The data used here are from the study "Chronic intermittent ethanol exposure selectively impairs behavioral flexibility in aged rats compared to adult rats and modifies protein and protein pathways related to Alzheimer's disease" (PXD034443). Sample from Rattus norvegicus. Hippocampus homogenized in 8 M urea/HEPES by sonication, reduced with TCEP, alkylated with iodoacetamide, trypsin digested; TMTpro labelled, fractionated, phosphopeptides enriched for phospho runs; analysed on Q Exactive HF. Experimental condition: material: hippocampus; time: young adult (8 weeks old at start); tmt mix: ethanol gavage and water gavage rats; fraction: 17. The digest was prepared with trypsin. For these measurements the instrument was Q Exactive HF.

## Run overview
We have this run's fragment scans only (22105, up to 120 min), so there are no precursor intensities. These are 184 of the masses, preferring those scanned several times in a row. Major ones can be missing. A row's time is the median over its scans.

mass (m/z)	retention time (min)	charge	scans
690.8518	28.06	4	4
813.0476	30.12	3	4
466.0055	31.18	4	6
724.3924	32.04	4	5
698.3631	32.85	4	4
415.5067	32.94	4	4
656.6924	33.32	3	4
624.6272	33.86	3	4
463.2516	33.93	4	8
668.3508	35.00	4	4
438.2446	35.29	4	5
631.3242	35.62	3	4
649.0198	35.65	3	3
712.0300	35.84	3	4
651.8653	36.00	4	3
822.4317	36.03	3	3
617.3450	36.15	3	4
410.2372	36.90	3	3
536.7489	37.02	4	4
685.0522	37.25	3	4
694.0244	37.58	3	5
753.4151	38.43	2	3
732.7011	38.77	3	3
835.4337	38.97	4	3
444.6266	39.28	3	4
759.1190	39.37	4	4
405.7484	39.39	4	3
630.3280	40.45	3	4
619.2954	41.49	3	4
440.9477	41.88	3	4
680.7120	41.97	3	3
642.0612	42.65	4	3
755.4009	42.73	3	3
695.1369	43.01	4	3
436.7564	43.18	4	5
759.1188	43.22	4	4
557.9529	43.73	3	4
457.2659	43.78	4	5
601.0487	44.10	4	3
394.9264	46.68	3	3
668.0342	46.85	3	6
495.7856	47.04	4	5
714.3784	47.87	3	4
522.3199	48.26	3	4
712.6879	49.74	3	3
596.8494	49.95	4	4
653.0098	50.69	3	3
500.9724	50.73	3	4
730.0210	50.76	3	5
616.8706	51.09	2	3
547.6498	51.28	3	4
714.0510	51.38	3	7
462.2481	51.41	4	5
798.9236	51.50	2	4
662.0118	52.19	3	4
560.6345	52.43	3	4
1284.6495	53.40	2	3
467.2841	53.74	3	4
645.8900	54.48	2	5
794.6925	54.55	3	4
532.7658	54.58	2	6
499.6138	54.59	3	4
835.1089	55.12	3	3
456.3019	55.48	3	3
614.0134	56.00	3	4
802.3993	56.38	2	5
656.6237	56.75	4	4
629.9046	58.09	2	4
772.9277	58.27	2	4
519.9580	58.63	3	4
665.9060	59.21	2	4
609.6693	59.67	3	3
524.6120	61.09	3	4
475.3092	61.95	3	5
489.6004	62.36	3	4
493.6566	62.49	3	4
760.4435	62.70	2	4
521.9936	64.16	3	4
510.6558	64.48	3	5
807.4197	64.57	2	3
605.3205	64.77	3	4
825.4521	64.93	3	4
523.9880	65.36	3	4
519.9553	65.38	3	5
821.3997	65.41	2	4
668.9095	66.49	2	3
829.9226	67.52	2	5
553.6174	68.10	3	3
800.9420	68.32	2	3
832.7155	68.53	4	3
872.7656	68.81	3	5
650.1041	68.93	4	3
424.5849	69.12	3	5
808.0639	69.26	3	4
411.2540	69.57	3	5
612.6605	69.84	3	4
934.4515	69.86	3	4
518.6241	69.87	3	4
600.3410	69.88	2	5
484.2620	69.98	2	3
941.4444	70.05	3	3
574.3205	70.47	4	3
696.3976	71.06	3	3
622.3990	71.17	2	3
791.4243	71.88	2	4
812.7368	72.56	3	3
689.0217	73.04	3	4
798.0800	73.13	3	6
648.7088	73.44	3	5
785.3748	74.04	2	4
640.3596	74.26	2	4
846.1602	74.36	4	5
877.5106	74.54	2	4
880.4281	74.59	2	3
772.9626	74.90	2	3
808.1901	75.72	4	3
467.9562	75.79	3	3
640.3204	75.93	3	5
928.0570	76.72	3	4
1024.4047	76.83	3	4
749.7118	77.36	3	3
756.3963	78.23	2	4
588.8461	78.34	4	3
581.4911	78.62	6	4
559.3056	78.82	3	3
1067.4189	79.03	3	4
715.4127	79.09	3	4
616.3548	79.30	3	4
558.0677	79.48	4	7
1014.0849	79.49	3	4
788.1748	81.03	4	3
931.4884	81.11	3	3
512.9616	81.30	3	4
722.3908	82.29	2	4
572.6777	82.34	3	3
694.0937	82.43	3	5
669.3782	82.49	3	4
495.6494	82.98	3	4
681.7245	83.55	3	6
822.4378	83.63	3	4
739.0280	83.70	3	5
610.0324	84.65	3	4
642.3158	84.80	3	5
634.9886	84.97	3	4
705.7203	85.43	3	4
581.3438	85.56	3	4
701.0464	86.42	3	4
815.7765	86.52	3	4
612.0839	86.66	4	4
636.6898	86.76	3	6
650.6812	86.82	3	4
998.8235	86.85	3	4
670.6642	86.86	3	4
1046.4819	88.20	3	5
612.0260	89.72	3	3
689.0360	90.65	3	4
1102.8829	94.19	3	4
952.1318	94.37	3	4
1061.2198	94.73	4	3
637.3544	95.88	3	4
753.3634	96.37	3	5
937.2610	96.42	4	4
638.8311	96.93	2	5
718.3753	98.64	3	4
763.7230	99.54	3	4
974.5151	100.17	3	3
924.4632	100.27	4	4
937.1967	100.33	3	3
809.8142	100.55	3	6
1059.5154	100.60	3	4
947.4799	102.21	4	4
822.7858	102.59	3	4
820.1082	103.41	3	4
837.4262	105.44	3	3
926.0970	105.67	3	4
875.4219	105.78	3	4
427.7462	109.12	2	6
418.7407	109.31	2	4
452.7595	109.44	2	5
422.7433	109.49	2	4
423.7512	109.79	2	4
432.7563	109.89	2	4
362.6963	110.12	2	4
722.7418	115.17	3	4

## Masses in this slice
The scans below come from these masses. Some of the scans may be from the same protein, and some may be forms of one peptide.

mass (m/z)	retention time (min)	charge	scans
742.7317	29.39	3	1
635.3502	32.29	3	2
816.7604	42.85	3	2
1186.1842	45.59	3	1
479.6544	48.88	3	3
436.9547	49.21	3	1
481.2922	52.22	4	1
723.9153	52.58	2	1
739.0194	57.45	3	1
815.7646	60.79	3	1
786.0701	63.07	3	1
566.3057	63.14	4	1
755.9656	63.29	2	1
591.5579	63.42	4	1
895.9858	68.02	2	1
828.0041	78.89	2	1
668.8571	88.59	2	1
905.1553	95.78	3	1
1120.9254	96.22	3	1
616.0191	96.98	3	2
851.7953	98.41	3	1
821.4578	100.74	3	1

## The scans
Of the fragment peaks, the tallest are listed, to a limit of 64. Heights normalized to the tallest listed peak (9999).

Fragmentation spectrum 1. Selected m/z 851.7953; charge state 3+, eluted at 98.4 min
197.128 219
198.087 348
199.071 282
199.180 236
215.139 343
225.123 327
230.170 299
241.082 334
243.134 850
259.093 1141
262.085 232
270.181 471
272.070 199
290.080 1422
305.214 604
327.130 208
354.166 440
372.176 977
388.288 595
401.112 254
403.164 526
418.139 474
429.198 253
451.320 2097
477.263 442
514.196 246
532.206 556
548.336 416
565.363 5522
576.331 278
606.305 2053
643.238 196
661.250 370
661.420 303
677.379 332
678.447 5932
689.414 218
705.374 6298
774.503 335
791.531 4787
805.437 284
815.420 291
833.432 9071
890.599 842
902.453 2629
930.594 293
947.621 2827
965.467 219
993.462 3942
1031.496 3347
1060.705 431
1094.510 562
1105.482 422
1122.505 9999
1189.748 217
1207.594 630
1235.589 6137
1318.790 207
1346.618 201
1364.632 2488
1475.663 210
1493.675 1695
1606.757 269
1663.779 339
Identified fragments: 451.320 -> y1; 565.363 -> y2; 678.447 -> y3; 791.531 -> y4; 890.599 -> y5; 947.621 -> y6; 1060.705 -> y7; 1189.748 -> y8; 1318.790 -> y9; 477.263 -> b2; 606.305 -> b3; 705.374 -> b4; 833.432 -> b5; 993.462 -> b6; 1122.505 -> b7; 1235.589 -> b8; 1364.632 -> b9; 1493.675 -> b10; 1606.757 -> b11; 1663.779 -> b12; 548.336 -> y2-NH3; 661.420 -> y3-NH3; 774.503 -> y4-NH3; 930.594 -> y6-NH3; 815.420 -> b5-H2O; 1105.482 -> b7-NH3; 1346.618 -> b9-H2O; 1475.663 -> b10-H2O; 677.379 -> a4; 805.437 -> a5; 965.467 -> a6; 1094.510 -> a7; 1207.594 -> a8; 215.139 -> internal-EI-CO; 225.123 -> internal-EI-H2O; 241.082 -> internal-EE-H2O; 243.134 -> internal-EI; 259.093 -> internal-EE; 262.085 -> internal-C[+57.0215]E-CO; 270.181 -> internal-LGV; 272.070 -> internal-C[+57.0215]E-H2O; 290.080 -> internal-C[+57.0215]E; 354.166 -> internal-EIE-H2O; 372.176 -> internal-EIE; 403.164 -> internal-C[+57.0215]EI; 418.139 -> internal-QC[+57.0215]E; 429.198 -> internal-EELG; 532.206 -> internal-C[+57.0215]EIE; 305.214 -> cleaved tag
Possible peptides:
* [+304.2071]-GDEVQC[+57.0215]EIEELGVIINK[+304.2071] (confidence 99%)

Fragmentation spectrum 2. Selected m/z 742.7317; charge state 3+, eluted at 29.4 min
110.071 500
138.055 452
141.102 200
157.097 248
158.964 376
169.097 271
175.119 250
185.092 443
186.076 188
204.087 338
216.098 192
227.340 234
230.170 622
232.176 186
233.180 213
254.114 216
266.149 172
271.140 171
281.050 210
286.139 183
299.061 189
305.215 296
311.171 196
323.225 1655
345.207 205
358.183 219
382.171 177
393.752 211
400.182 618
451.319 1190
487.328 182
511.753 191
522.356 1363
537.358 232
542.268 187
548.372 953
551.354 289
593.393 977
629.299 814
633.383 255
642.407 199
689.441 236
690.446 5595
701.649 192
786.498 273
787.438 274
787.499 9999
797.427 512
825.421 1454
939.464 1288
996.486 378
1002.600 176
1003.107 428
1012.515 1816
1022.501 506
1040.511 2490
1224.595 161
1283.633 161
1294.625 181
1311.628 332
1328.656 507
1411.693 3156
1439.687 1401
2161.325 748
Identified fragments: 451.319 -> y1; 522.356 -> y2; 593.393 -> y3; 690.446 -> y4; 787.499 -> y5; 358.183 -> b3; 542.268 -> b5; 629.299 -> b6; 825.421 -> b8; 939.464 -> b9; 1040.511 -> b10; 1224.595 -> b12; 1311.628 -> b13; 1439.687 -> b14; 1022.501 -> b10-H2O; 511.753 -> b10-H2O 2+; 797.427 -> a8; 1012.515 -> a10; 1283.633 -> a13; 1411.693 -> a14; 141.102 -> internal-PA-CO; 157.097 -> internal-PS-CO; 169.097 -> internal-PA; 185.092 -> internal-PS; 216.098 -> internal-NT; 266.149 -> internal-PPA; 286.139 -> internal-TPS; 311.171 -> internal-PVN; 400.182 -> internal-NTPS; 305.215 -> cleaved tag
Possible peptides:
* NSRPSSPVNTPSSQPPAAK[+304.2071] (confidence 99%)

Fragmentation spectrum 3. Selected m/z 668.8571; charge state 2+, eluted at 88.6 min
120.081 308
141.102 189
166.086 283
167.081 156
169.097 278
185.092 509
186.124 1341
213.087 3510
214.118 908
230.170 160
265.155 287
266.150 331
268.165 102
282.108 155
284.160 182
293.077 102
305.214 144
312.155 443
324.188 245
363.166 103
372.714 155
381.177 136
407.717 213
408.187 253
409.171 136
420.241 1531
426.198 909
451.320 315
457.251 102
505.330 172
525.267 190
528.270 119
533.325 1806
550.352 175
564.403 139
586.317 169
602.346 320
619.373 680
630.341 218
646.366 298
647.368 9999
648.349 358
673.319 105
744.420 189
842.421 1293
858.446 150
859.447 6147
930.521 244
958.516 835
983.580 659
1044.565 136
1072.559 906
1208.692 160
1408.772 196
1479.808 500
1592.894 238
Identified fragments: 166.086 -> y1; 265.155 -> y2; 420.241 -> b1; 533.325 -> b2; 647.368 -> b3; 744.420 -> b4; 859.447 -> b5; 958.516 -> b6; 1072.559 -> b7; 673.319 -> y6-NH3; 630.341 -> b3-NH3; 842.421 -> b5-NH3; 505.330 -> a2; 619.373 -> a3; 930.521 -> a6; 1044.565 -> a7; 185.092 -> internal-PD-CO; 186.124 -> internal-VN-CO; 213.087 -> internal-PD; 214.118 -> internal-VN; 312.155 -> internal-PDV; 426.198 -> internal-NPDV; 525.267 -> internal-PDVNV; 120.081 -> immonium F; 305.214 -> cleaved tag
Possible peptides:
* [+304.2071]-DLNPDVNVF (confidence 99%)

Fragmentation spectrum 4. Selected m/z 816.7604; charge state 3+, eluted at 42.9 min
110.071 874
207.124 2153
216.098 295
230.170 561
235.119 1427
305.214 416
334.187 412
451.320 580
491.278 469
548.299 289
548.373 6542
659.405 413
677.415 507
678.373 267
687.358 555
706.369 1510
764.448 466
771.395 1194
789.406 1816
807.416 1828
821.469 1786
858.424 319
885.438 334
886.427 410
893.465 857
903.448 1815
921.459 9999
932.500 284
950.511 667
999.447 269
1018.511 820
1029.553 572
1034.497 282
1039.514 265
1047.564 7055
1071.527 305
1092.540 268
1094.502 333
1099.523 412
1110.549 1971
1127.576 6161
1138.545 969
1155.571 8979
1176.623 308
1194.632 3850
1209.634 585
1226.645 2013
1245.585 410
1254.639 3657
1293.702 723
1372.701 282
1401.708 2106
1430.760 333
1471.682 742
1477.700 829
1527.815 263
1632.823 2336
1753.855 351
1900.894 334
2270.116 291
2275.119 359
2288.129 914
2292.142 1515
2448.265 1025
Identified fragments: 451.320 -> y1; 548.373 -> y2; 677.415 -> y3; 764.448 -> y4; 821.469 -> y5; 950.511 -> y6; 1047.564 -> y7; 1194.632 -> y8; 1293.702 -> y9; 1430.760 -> y10; 1527.815 -> y11; 491.278 -> b2; 548.299 -> b3; 706.369 -> b5; 807.416 -> b6; 921.459 -> b7; 1018.511 -> b8; 1155.571 -> b9; 1254.639 -> b10; 1401.708 -> b11; 886.427 -> b15 2+; 1900.894 -> b16; 659.405 -> y3-H2O; 932.500 -> y6-H2O; 1029.553 -> y7-H2O; 1176.623 -> y8-H2O; 789.406 -> b6-H2O; 903.448 -> b7-H2O; 1138.545 -> b9-NH3; 1753.855 -> b15-H2O; 678.373 -> a5; 893.465 -> a7; 1127.576 -> a9; 1226.645 -> a10; 2448.265 -> p; 207.124 -> internal-PH-CO; 216.098 -> internal-TN; 235.119 -> internal-PH; 334.187 -> internal-PHV; 110.071 -> immonium H; 305.214 -> cleaved tag
Possible peptides:
* [+304.2071]-GEGGTTNPHVFPEGSEPK[+304.2071] (confidence 99%)

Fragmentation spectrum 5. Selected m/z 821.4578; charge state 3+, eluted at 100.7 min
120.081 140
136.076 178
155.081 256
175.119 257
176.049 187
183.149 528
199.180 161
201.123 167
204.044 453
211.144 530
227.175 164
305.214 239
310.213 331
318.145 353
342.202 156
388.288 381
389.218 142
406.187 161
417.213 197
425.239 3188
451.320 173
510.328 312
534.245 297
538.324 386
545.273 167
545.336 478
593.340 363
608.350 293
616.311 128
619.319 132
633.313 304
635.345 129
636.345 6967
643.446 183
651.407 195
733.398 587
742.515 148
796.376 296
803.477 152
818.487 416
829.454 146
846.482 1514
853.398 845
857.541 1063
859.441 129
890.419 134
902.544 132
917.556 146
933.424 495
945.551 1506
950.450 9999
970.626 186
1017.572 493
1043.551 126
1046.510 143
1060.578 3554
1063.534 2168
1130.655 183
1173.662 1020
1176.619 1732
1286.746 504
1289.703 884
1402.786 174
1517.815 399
Identified fragments: none
Possible peptides: not identified

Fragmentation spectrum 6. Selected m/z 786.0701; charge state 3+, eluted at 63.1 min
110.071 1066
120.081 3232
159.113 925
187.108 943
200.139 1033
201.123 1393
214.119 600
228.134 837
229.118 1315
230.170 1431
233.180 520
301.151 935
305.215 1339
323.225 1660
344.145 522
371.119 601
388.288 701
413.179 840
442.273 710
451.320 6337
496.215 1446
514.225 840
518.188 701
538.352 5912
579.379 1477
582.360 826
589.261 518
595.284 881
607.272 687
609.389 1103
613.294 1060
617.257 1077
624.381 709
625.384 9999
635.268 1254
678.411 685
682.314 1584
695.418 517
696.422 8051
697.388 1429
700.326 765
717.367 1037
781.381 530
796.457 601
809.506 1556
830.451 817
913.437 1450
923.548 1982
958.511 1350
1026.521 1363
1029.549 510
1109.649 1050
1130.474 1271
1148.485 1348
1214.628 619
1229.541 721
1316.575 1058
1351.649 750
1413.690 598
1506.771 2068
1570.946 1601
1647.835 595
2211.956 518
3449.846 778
Identified fragments: 451.320 -> y1; 538.352 -> y2; 625.384 -> y3; 696.422 -> y4; 809.506 -> y5; 923.548 -> y6; 1109.649 -> y8; 229.118 -> b2; 344.145 -> b3; 635.268 -> b6; 1148.485 -> b12; 678.411 -> y4-H2O; 617.257 -> b6-H2O; 1130.474 -> b12-H2O; 1229.541 -> b13-H2O; 1316.575 -> b14-H2O; 201.123 -> a2; 607.272 -> a6; 159.113 -> internal-VS-CO; 187.108 -> internal-VS; 200.139 -> internal-NL-CO; 214.119 -> internal-VN; 228.134 -> internal-NL; 301.151 -> internal-SVN; 413.179 -> internal-PSGGN; 514.225 -> internal-PSGGNT; 120.081 -> immonium F; 305.215 -> cleaved tag
Possible peptides:
* VEDGSFPSGGNTVSVNLASSK[+304.2071] (confidence 99%)

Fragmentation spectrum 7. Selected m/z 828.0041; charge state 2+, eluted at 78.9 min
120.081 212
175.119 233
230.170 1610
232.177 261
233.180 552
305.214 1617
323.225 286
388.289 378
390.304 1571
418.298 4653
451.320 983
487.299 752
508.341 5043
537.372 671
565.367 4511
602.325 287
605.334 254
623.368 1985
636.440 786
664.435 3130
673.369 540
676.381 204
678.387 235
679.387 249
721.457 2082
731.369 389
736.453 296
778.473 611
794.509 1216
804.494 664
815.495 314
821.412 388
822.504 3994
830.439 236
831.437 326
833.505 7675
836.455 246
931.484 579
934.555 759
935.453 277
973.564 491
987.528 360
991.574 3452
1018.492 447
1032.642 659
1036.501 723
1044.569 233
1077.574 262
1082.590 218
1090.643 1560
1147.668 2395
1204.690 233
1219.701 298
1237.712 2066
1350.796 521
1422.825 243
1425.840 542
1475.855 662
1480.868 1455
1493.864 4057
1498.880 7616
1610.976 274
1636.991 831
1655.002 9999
Identified fragments: 451.320 -> y1; 508.341 -> y2; 623.368 -> y3; 736.453 -> y4; 833.505 -> y5; 934.555 -> y6; 991.574 -> y7; 1090.643 -> y8; 1237.712 -> y9; 418.298 -> b1; 565.367 -> b2; 664.435 -> b3; 721.457 -> b4; 822.504 -> b5; 1032.642 -> b7; 1147.668 -> b8; 1204.690 -> b9; 815.495 -> y5-H2O; 973.564 -> y7-H2O; 1219.701 -> y9-H2O; 804.494 -> b5-H2O; 390.304 -> a1; 537.372 -> a2; 636.440 -> a3; 794.509 -> a5; 1655.002 -> p; 120.081 -> immonium F; 305.214 -> cleaved tag
Possible peptides:
* [+304.2071]-LFVGTPIDGK[+304.2071] (confidence 99%)
Apparently also in the isolation window: [+304.2071]-WNTDNTLGTEITVEDQLAR, charge 3, m/z 827.42; its peaks: 175.119 -> y1; 487.299 -> y4; 602.325 -> y5; 605.334 -> b2; 731.369 -> y6; 821.412 -> b4; 830.439 -> y7; 931.484 -> y8; 935.453 -> b5; 1036.501 -> b6; 1044.569 -> y9

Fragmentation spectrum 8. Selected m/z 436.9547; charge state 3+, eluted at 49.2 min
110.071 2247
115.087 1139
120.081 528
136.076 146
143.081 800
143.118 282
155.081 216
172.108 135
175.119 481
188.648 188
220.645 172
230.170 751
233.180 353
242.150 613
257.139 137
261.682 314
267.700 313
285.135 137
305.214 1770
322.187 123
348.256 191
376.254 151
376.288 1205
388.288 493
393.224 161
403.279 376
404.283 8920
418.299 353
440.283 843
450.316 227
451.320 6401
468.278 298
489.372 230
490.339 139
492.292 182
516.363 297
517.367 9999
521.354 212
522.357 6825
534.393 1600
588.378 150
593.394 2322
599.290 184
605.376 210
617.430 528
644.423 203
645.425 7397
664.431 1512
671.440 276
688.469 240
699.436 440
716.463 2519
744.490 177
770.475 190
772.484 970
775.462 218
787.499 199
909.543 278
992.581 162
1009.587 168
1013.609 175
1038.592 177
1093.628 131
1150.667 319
Identified fragments: 451.320 -> y1; 522.357 -> y2; 261.682 -> y2 2+; 593.394 -> y3; 664.431 -> y4; 404.283 -> b1; 517.367 -> b2; 645.425 -> b3; 716.463 -> b4; 787.499 -> b5; 775.462 -> y5-NH3; 699.436 -> b4-NH3; 770.475 -> b5-NH3; 376.288 -> a1; 489.372 -> a2; 617.430 -> a3; 688.469 -> a4; 115.087 -> internal-AA-CO; 143.081 -> internal-AA; 242.150 -> internal-LQ; 305.214 -> cleaved tag
Possible peptides:
* [+304.2071]-VLQAAAK[+304.2071] (confidence 99%)

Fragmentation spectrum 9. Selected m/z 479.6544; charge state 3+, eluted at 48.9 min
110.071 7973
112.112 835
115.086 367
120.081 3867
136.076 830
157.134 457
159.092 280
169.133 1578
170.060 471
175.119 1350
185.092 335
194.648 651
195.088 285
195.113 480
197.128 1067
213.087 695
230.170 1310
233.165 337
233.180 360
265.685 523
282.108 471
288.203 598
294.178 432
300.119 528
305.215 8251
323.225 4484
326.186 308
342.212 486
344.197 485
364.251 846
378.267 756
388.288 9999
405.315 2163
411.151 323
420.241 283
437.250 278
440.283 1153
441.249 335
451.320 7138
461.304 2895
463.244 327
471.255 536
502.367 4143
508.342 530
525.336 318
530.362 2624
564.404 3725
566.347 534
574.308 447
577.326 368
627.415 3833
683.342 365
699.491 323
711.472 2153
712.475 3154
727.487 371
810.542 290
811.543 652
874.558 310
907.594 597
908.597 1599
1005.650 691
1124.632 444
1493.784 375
Identified fragments: 451.320 -> y1; 564.404 -> y2; 711.472 -> y3; 810.542 -> y4; 907.594 -> y5; 530.362 -> b2; 265.685 -> b2 2+; 627.415 -> b3; 405.315 -> a1; 502.367 -> a2; 344.197 -> internal-PVF; 441.249 -> internal-PPVF; 120.081 -> immonium F; 305.215 -> cleaved tag
Possible peptides:
* K[+304.2071]PPVFLK[+304.2071] (confidence 75%)

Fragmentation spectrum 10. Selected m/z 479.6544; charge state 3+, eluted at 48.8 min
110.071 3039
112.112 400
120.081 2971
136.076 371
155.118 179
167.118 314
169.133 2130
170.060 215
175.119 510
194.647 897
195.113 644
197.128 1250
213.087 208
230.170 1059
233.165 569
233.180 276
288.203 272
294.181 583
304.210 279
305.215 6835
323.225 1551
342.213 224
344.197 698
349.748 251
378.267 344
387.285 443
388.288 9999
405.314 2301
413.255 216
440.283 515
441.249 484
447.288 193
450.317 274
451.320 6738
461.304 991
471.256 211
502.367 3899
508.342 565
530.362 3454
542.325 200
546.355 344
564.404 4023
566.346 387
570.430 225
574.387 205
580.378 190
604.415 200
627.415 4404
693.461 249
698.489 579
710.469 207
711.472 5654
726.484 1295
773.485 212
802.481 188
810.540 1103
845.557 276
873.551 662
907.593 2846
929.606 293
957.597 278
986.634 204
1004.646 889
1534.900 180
Identified fragments: 451.320 -> y1; 564.404 -> y2; 711.472 -> y3; 810.540 -> y4; 907.593 -> y5; 1004.646 -> y6; 530.362 -> b2; 627.415 -> b3; 726.484 -> b4; 873.551 -> b5; 986.634 -> b6; 693.461 -> y3-H2O; 405.314 -> a1; 502.367 -> a2; 698.489 -> a4; 845.557 -> a5; 167.118 -> internal-PP-CO; 169.133 -> internal-PV-CO; 195.113 -> internal-PP; 197.128 -> internal-PV; 294.181 -> internal-PPV; 344.197 -> internal-PVF; 441.249 -> internal-PPVF; 120.081 -> immonium F; 305.215 -> cleaved tag
Possible peptides:
* K[+304.2071]PPVFLK[+304.2071] (confidence 95%)

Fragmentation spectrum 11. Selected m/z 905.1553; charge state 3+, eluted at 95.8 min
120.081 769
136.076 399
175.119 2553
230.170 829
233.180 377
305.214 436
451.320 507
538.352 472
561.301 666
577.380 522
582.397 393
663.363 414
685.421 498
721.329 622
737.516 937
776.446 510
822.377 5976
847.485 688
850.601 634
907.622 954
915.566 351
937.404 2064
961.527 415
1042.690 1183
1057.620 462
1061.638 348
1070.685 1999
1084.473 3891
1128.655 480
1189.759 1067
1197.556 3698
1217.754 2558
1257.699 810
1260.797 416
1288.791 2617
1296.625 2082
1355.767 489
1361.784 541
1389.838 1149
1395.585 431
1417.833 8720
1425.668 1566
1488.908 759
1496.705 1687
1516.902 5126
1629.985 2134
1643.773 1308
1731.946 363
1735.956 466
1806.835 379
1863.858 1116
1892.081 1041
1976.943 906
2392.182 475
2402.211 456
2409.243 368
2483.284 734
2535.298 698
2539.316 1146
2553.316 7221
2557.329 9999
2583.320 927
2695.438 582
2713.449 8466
Identified fragments: 175.119 -> y1; 561.301 -> y5; 721.329 -> y6; 822.377 -> y7; 937.404 -> y8; 1084.473 -> y9; 1197.556 -> y10; 1296.625 -> y11; 1425.668 -> y12; 1496.705 -> y13; 1643.773 -> y14; 1806.835 -> y15; 1863.858 -> y16; 1976.943 -> y17; 737.516 -> b1; 850.601 -> b2; 907.622 -> b3; 1070.685 -> b4; 1217.754 -> b5; 1288.791 -> b6; 1417.833 -> b7; 1516.902 -> b8; 1629.985 -> b9; 1892.081 -> b11; 1042.690 -> a4; 1189.759 -> a5; 1260.797 -> a6; 1389.838 -> a7; 1488.908 -> a8; 2713.449 -> p; 120.081 -> immonium F; 136.076 -> immonium Y; 305.214 -> cleaved tag
Possible peptides:
* [+304.2071]-K[+304.2071]LGYFAEVLFDTC[+57.0215]GITDR (confidence 99%)
Apparently also in the isolation window: [+304.2071]-QETLANVSAVNYDFEEEFFR, charge 3, m/z 904.78; its peaks: 663.363 -> b3; 776.446 -> b4; 847.485 -> b5; 961.527 -> b6; 1395.585 -> y10

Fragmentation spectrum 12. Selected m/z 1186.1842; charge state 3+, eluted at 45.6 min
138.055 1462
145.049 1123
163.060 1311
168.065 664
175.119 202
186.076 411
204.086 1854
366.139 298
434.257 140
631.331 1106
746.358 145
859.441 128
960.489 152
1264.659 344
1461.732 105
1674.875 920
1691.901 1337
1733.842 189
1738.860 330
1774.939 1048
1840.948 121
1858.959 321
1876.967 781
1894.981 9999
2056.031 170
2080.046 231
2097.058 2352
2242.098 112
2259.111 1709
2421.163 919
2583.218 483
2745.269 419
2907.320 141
Identified fragments: 175.119 -> y1; 631.331 -> y5; 746.358 -> y6; 859.441 -> y7; 960.489 -> y8; 434.257 -> b1; 138.055 -> HexNAc fragment; 168.065 -> HexNAc-2H2O; 186.076 -> HexNAc-H2O; 204.086 -> HexNAc; 366.139 -> HexHexNAc; 1691.901 -> Y0; 1894.981 -> Y1
Possible peptides:
* [+304.2071]-EAN[+1864.6342]LTLDGYVHR (confidence 90%)

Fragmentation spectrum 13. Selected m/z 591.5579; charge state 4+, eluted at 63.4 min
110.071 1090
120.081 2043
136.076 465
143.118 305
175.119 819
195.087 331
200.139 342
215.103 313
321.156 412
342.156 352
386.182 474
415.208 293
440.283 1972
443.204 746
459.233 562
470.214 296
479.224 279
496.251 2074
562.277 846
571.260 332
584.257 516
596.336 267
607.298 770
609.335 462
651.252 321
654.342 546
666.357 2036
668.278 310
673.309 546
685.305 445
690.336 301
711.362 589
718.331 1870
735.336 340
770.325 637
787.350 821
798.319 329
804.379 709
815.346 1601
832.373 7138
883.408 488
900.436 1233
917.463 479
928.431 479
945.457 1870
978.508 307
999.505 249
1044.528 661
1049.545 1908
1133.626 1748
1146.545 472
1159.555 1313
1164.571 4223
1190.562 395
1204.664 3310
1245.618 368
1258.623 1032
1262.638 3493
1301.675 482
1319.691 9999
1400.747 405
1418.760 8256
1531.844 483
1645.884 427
Identified fragments: 175.119 -> y1; 496.251 -> y4; 609.335 -> y5; 666.357 -> y6; 321.156 -> y2-NH3; 479.224 -> y4-NH3; 110.071 -> immonium H; 120.081 -> immonium F; 136.076 -> immonium Y
Possible peptides:
* [+304.2071]-FTHGFQNIVDAYGIGTYR (confidence 90%)

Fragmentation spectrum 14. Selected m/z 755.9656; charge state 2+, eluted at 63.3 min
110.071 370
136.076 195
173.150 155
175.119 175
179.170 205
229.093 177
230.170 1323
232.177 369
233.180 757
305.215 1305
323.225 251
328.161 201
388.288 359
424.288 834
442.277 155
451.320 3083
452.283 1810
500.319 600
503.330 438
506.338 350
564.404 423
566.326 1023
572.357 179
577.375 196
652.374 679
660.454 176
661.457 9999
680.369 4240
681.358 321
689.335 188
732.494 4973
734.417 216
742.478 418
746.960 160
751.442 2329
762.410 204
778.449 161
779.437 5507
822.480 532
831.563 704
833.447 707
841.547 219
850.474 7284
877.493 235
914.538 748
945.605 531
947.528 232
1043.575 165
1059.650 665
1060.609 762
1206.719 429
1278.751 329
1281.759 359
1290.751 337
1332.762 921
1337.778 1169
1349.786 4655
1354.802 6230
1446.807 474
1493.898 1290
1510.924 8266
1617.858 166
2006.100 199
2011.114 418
Identified fragments: 451.320 -> y1; 564.404 -> y2; 661.457 -> y3; 732.494 -> y4; 831.563 -> y5; 945.605 -> y6; 1059.650 -> y7; 452.283 -> b1; 566.326 -> b2; 680.369 -> b3; 779.437 -> b4; 850.474 -> b5; 947.528 -> b6; 1060.609 -> b7; 762.410 -> b4-NH3; 833.447 -> b5-NH3; 1043.575 -> b7-NH3; 424.288 -> a1; 652.374 -> a3; 751.442 -> a4; 822.480 -> a5; 746.960 -> p-H2O 2+; 1510.924 -> p; 229.093 -> internal-NN; 328.161 -> internal-NNV; 305.215 -> cleaved tag
Possible peptides:
* [+304.2071]-FNNVAPLK[+304.2071] (confidence 99%)

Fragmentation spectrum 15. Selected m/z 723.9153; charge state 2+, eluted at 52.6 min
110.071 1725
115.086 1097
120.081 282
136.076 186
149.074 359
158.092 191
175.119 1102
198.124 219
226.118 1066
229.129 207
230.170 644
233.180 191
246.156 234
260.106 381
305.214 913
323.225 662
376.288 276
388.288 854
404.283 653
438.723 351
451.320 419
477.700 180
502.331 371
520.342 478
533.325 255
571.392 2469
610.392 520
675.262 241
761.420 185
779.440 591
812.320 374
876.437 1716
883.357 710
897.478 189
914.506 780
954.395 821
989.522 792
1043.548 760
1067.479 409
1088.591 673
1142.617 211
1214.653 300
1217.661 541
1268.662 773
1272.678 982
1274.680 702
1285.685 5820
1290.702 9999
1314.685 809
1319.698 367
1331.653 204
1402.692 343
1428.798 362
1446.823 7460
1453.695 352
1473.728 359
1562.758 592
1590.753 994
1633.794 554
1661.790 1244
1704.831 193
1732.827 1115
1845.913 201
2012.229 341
Identified fragments: 175.119 -> y1; 246.156 -> y2; 571.392 -> y5; 914.506 -> y8; 1043.548 -> y9; 404.283 -> b1; 533.325 -> b2; 876.437 -> b5; 989.522 -> b6; 1088.591 -> b7; 158.092 -> y1-NH3; 229.129 -> y2-NH3; 897.478 -> y8-NH3; 376.288 -> a1; 1446.823 -> p; 305.214 -> cleaved tag
Possible peptides:
* [+304.2071]-VENNDLVIAR (confidence 99%)

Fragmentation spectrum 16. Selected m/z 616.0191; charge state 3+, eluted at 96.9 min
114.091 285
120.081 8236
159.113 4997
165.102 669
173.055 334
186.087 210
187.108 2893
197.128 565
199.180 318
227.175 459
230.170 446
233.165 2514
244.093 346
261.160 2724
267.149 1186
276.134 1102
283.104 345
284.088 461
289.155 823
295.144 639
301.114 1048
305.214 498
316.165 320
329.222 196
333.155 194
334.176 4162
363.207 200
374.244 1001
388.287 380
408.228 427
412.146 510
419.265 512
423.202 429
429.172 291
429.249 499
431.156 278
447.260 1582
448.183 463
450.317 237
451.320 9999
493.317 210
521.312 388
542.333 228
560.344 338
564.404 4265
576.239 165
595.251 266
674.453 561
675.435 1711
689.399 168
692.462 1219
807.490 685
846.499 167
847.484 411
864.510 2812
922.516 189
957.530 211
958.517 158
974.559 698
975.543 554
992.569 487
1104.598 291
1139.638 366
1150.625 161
Identified fragments: 451.320 -> y1; 564.404 -> y2; 692.462 -> y3; 807.490 -> y4; 864.510 -> y5; 992.569 -> y6; 1139.638 -> y7; 187.108 -> b2; 334.176 -> b3; 447.260 -> b4; 560.344 -> b5; 674.453 -> y3-H2O; 675.435 -> y3-NH3; 846.499 -> y5-H2O; 847.484 -> y5-NH3; 974.559 -> y6-H2O; 975.543 -> y6-NH3; 316.165 -> b3-H2O; 429.249 -> b4-H2O; 542.333 -> b5-H2O; 689.399 -> b6-H2O; 159.113 -> a2; 419.265 -> a4; 173.055 -> internal-GD; 186.087 -> internal-QG; 199.180 -> internal-II-CO; 227.175 -> internal-II; 233.165 -> internal-FI-CO; 244.093 -> internal-DQ; 261.160 -> internal-FI; 267.149 -> internal-FF-CO; 276.134 -> internal-FQ; 295.144 -> internal-FF; 301.114 -> internal-QGD; 333.155 -> internal-FQG; 374.244 -> internal-FII; 408.228 -> internal-IFF; 423.202 -> internal-FFQ; 429.172 -> internal-QGDQ; 448.183 -> internal-FQGD; 521.312 -> internal-FIIF; 120.081 -> immonium F; 305.214 -> cleaved tag
Possible peptides:
* SVFIIFFQGDQLK[+304.2071] (confidence 99%)

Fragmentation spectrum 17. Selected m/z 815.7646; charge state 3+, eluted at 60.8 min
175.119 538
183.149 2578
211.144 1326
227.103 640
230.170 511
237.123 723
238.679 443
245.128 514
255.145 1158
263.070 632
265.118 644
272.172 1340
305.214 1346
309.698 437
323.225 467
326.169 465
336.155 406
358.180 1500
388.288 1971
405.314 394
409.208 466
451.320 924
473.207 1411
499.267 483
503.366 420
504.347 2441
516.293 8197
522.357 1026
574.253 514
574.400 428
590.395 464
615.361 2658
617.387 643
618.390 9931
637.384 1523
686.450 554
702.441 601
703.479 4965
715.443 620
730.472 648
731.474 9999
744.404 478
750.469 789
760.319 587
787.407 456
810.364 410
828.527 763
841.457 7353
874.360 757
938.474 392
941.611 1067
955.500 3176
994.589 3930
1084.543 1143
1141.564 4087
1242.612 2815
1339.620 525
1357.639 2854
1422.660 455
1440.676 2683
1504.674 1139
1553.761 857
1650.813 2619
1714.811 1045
Identified fragments: 175.119 -> y1; 272.172 -> y2; 516.293 -> y4; 615.361 -> y5; 744.404 -> y6; 841.457 -> y7; 955.500 -> y8; 1084.543 -> y9; 1141.564 -> y10; 1242.612 -> y11; 1357.639 -> y12; 1504.674 -> y13; 1714.811 -> y15; 504.347 -> b2; 618.390 -> b3; 309.698 -> b3 2+; 731.474 -> b4; 828.527 -> b5; 941.611 -> b6; 255.145 -> y2-NH3; 499.267 -> y4-NH3; 938.474 -> y8-NH3; 1339.620 -> y12-H2O; 1440.676 -> y13-CH4SO; 1553.761 -> y14-CH4SO; 1650.813 -> y15-CH4SO; 405.314 -> a1; 590.395 -> a3; 703.479 -> a4; 183.149 -> internal-IP-CO; 211.144 -> internal-IP; 227.103 -> internal-PE; 245.128 -> internal-PF; 263.070 -> internal-M[+15.9949]D; 326.169 -> internal-PEV; 358.180 -> internal-PIM[+15.9949]; 473.207 -> internal-PIM[+15.9949]D; 574.253 -> internal-PIM[+15.9949]DT; 305.214 -> cleaved tag
Possible peptides:
* K[+304.2071]ANIPIM[+15.9949]DTGENPEVPFPR (confidence 95%)

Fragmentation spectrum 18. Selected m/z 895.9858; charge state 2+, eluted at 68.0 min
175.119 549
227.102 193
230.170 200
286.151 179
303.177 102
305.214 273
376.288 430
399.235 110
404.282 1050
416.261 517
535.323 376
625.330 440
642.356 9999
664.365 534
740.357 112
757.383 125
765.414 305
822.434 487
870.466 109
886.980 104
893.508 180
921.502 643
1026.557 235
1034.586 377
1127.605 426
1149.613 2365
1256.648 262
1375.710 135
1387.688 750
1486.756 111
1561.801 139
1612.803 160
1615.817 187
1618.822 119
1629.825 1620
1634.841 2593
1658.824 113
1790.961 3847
Identified fragments: 175.119 -> y1; 303.177 -> y2; 416.261 -> y3; 642.356 -> y5; 757.383 -> y6; 870.466 -> y7; 1026.557 -> y9; 1127.605 -> y10; 1256.648 -> y11; 1387.688 -> y12; 404.282 -> b1; 535.323 -> b2; 664.365 -> b3; 765.414 -> b4; 822.434 -> b5; 921.502 -> b6; 1034.586 -> b7; 1149.613 -> b8; 1375.710 -> b10; 286.151 -> y2-NH3; 399.235 -> y3-NH3; 625.330 -> y5-NH3; 740.357 -> y6-NH3; 376.288 -> a1; 893.508 -> a6; 886.980 -> p-H2O 2+; 1790.961 -> p; 227.102 -> internal-PE; 305.214 -> cleaved tag
Possible peptides:
* [+304.2071]-VMETGVIDPEIQR (confidence 99%)

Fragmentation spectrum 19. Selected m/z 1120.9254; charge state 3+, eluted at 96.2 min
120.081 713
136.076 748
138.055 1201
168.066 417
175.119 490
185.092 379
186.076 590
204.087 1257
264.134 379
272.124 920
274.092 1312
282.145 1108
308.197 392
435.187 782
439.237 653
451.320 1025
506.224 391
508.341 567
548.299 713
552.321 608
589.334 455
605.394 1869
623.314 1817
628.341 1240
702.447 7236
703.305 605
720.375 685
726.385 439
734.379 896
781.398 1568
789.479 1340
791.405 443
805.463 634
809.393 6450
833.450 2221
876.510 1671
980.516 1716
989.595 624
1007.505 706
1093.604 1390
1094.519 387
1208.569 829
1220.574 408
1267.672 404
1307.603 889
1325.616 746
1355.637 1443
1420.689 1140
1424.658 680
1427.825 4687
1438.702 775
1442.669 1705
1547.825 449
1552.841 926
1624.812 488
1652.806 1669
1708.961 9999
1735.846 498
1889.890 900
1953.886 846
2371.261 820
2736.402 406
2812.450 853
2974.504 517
Identified fragments: 451.320 -> y1; 508.341 -> y2; 605.394 -> y3; 702.447 -> y4; 789.479 -> y5; 876.510 -> y6; 989.595 -> y7; 1427.825 -> y11; 1708.961 -> y14; 623.314 -> b3; 809.393 -> b4; 1094.519 -> b7; 1208.569 -> b8; 1355.637 -> b9; 1442.669 -> b10; 1652.806 -> b12; 1424.658 -> b10-H2O; 781.398 -> a4; 1624.812 -> a12; 185.092 -> internal-SP; 264.134 -> internal-PPS-H2O; 272.124 -> internal-SSP; 282.145 -> internal-PPS; 308.197 -> internal-PLP; 439.237 -> internal-PPIM; 552.321 -> internal-PPIMI; 589.334 -> internal-PLPPSP; 120.081 -> immonium F
Possible peptides:
* [+304.2071]-SC[+57.0215]AWPTSNFSPLPPSPPIMISSPPGK[+304.2071] (confidence 99%)

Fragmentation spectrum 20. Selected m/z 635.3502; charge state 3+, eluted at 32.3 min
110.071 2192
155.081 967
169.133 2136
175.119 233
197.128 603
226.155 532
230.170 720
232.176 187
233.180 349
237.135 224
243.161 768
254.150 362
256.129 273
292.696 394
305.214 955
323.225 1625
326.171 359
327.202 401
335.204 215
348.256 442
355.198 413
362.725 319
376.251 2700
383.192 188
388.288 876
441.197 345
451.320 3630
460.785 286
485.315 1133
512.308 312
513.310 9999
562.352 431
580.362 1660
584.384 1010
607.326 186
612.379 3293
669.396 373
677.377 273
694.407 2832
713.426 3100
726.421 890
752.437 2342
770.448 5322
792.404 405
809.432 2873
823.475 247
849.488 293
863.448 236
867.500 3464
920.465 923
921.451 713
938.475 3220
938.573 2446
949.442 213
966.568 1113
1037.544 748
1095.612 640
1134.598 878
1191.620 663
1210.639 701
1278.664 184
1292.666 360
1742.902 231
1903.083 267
Identified fragments: 451.320 -> y1; 580.362 -> y2; 694.407 -> y3; 809.432 -> y4; 938.475 -> y5; 1037.544 -> y6; 1134.598 -> y7; 1191.620 -> y8; 1292.666 -> y9; 376.251 -> b1; 513.310 -> b2; 612.379 -> b3; 713.426 -> b4; 770.448 -> b5; 867.500 -> b6; 966.568 -> b7; 1095.612 -> b8; 1210.639 -> b9; 562.352 -> y2-H2O; 677.377 -> y3-NH3; 792.404 -> y4-NH3; 920.465 -> y5-H2O; 921.451 -> y5-NH3; 752.437 -> b5-H2O; 849.488 -> b6-H2O; 348.256 -> a1; 485.315 -> a2; 584.384 -> a3; 938.573 -> a7; 155.081 -> internal-GP; 169.133 -> internal-PV-CO; 197.128 -> internal-PV; 237.135 -> internal-HV; 254.150 -> internal-GPV; 256.129 -> internal-TGP; 326.171 -> internal-PVE; 355.198 -> internal-VTGP; 383.192 -> internal-GPVE; 441.197 -> internal-PVED; 110.071 -> immonium H; 305.214 -> cleaved tag
Possible peptides:
* [+304.2071]-AHVTGPVEDNEK[+304.2071] (confidence 99%)

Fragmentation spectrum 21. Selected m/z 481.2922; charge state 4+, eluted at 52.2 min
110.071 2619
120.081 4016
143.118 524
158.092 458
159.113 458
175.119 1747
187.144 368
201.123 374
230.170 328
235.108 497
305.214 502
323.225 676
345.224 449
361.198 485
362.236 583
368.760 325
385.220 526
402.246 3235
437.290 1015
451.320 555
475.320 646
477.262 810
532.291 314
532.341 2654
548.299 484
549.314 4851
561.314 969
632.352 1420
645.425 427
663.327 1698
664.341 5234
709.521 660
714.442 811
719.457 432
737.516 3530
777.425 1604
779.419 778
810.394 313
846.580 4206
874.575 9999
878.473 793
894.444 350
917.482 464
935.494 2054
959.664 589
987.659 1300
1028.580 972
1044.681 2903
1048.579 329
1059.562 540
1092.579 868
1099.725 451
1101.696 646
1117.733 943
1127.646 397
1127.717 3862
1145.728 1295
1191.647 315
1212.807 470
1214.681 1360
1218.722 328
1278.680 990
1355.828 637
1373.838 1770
Identified fragments: 175.119 -> y1; 345.224 -> y3; 402.246 -> y4; 549.314 -> y5; 664.341 -> y6; 777.425 -> y7; 878.473 -> y8; 935.494 -> y9; 1048.579 -> y10; 737.516 -> b1; 874.575 -> b2; 987.659 -> b3; 1044.681 -> b4; 1145.728 -> b5; 1373.838 -> b7; 158.092 -> y1-NH3; 385.220 -> y4-NH3; 532.291 -> y5-NH3; 917.482 -> y9-H2O; 1127.717 -> b5-H2O; 1355.828 -> b7-H2O; 709.521 -> a1; 846.580 -> a2; 959.664 -> a3; 1117.733 -> a5; 110.071 -> immonium H; 120.081 -> immonium F; 305.214 -> cleaved tag
Possible peptides:
* [+304.2071]-K[+304.2071]HLGTLN[+0.9840]FGGIR (confidence 99%)

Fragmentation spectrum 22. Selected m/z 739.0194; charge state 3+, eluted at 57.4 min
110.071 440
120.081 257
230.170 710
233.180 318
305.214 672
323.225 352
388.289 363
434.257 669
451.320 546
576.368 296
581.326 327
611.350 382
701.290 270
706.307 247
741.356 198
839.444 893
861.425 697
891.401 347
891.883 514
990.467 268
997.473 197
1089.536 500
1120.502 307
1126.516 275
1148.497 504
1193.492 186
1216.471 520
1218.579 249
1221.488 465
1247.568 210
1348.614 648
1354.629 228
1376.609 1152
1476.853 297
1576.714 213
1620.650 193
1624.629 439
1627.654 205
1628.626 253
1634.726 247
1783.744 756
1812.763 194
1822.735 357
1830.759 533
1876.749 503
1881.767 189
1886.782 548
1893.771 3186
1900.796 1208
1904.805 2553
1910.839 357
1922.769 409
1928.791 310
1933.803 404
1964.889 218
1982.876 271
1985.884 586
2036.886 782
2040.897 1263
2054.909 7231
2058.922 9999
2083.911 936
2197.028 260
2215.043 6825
Identified fragments: 451.320 -> y1; 611.350 -> y2; 839.444 -> y4; 990.467 -> y5; 1089.536 -> y6; 1218.579 -> y7; 1634.726 -> y10; 891.401 -> y11 2+; 434.257 -> b1; 581.326 -> b2; 741.356 -> b3; 997.473 -> b5; 1126.516 -> b6; 1376.609 -> b8; 1348.614 -> a8; 2215.043 -> p; 120.081 -> immonium F; 305.214 -> cleaved tag
Possible peptides:
* [+304.2071]-EFC[+57.0215]QQEVEPMC[+57.0215]K[+304.2071] with a sodium ion in place of a proton (+21.982 Da); the site is not settled (confidence 40%)

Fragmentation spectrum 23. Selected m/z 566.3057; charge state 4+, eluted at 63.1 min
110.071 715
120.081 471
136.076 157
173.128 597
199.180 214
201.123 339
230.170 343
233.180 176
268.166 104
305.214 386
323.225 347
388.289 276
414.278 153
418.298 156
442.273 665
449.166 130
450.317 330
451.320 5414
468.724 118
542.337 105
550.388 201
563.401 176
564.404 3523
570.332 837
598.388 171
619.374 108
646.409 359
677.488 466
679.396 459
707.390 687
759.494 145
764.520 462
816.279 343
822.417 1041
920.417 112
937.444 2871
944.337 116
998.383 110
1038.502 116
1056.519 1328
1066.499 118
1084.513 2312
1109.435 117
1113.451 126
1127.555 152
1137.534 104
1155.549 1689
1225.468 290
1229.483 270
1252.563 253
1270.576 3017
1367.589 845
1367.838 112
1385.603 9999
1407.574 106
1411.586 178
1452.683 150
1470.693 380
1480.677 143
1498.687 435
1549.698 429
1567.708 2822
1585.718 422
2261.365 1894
Identified fragments: 451.320 -> y1; 564.404 -> y2; 677.488 -> y3; 764.520 -> y4; 442.273 -> b1; 570.332 -> b2; 707.390 -> b3; 822.417 -> b4; 937.444 -> b5; 1084.513 -> b6; 1155.549 -> b7; 1270.576 -> b8; 1385.603 -> b9; 1498.687 -> b10; 1585.718 -> b11; 920.417 -> b5-NH3; 1066.499 -> b6-H2O; 1137.534 -> b7-H2O; 1252.563 -> b8-H2O; 1367.589 -> b9-H2O; 1480.677 -> b10-H2O; 1567.708 -> b11-H2O; 414.278 -> a1; 542.337 -> a2; 679.396 -> a3; 1056.519 -> a6; 1127.555 -> a7; 1470.693 -> a10; 173.128 -> internal-IS-CO; 201.123 -> internal-IS; 449.166 -> internal-DDFA; 110.071 -> immonium H; 120.081 -> immonium F; 305.214 -> cleaved tag
Possible peptides:
* [+304.2071]-HQHDDFADDISLLK[+304.2071] (confidence 99%)

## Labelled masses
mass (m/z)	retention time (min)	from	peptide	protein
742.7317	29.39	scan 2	NSRPSSPVNTPSSQPPAAK[+304.2071]	Enah
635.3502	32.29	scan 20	[+304.2071]-AHVTGPVEDNEK[+304.2071]	Plxna1
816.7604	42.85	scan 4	[+304.2071]-GEGGTTNPHVFPEGSEPK[+304.2071]	Otub1
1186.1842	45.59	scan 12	[+304.2071]-EAN[+1864.6342]LTLDGYVHR	Cntnap1
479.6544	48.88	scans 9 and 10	K[+304.2071]PPVFLK[+304.2071]	Fahd2a
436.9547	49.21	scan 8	[+304.2071]-VLQAAAK[+304.2071]	Atp6v0a1
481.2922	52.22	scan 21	[+304.2071]-K[+304.2071]HLGTLN[+0.9840]FGGIR	Atp6v0a1
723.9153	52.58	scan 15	[+304.2071]-VENNDLVIAR	Pals2
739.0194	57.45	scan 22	[+304.2071]-EFC[+57.0215]QQEVEPMC[+57.0215]K[+304.2071] plus a sodium ion in place of a proton (+21.982 Da), site not determined (only a guess)	Otub1, if the peptide is right
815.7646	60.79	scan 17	K[+304.2071]ANIPIM[+15.9949]DTGENPEVPFPR	Atp6v0a1
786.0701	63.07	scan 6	VEDGSFPSGGNTVSVNLASSK[+304.2071]	Enah
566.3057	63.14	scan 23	[+304.2071]-HQHDDFADDISLLK[+304.2071]	Bace1
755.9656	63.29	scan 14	[+304.2071]-FNNVAPLK[+304.2071]	Cntnap1
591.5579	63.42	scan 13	[+304.2071]-FTHGFQNIVDAYGIGTYR	Atp6v0a1
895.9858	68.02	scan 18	[+304.2071]-VMETGVIDPEIQR	Cntnap1
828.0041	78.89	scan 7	[+304.2071]-LFVGTPIDGK[+304.2071]	Plxna1
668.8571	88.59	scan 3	[+304.2071]-DLNPDVNVF	Atp6v0a1
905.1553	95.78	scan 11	[+304.2071]-K[+304.2071]LGYFAEVLFDTC[+57.0215]GITDR	Cntnap1
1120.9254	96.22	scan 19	[+304.2071]-SC[+57.0215]AWPTSNFSPLPPSPPIMISSPPGK[+304.2071]	Enah
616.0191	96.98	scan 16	SVFIIFFQGDQLK[+304.2071]	Atp6v0a1
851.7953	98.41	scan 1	[+304.2071]-GDEVQC[+57.0215]EIEELGVIINK[+304.2071]	Fahd2a
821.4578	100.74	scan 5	unlabelled	-

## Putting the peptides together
- Scans 1 and 10: 2 peptides of Oxaloacetate tautomerase Fahd2a, mitochondrial (Fahd2a, B2RYW9). These scans cover residues 287-293 and 295-311 of its 313 residues. Scan 9 may belong here too.
- Scans 2, 6 and 19: 3 peptides of ENAH, actin regulator (Enah, A0A8I6GMP8). These scans cover residues 356-400 and 644-664 of its 807 residues.
- Scans 3, 8, 13, 16, 17 and 21: 6 peptides of V-type proton ATPase 116 kDa subunit a 1 (Atp6v0a1, P25286). These scans cover residues 39-47, 74-92, 218-230, 282-288, 370-387 and 667-678 of its 838 residues.
- Scans 7 and 20: 2 peptides of Plexin-A1 (Plxna1, A0A8I6AGW9). These scans cover residues 182-193 and 284-293 of its 1995 residues.
- Scans 11, 12, 14 and 18: 4 peptides of Contactin-associated protein 1 (Cntnap1, P97846). These scans cover residues 275-286, 527-544, 1189-1201 and 1216-1223 of its 1381 residues.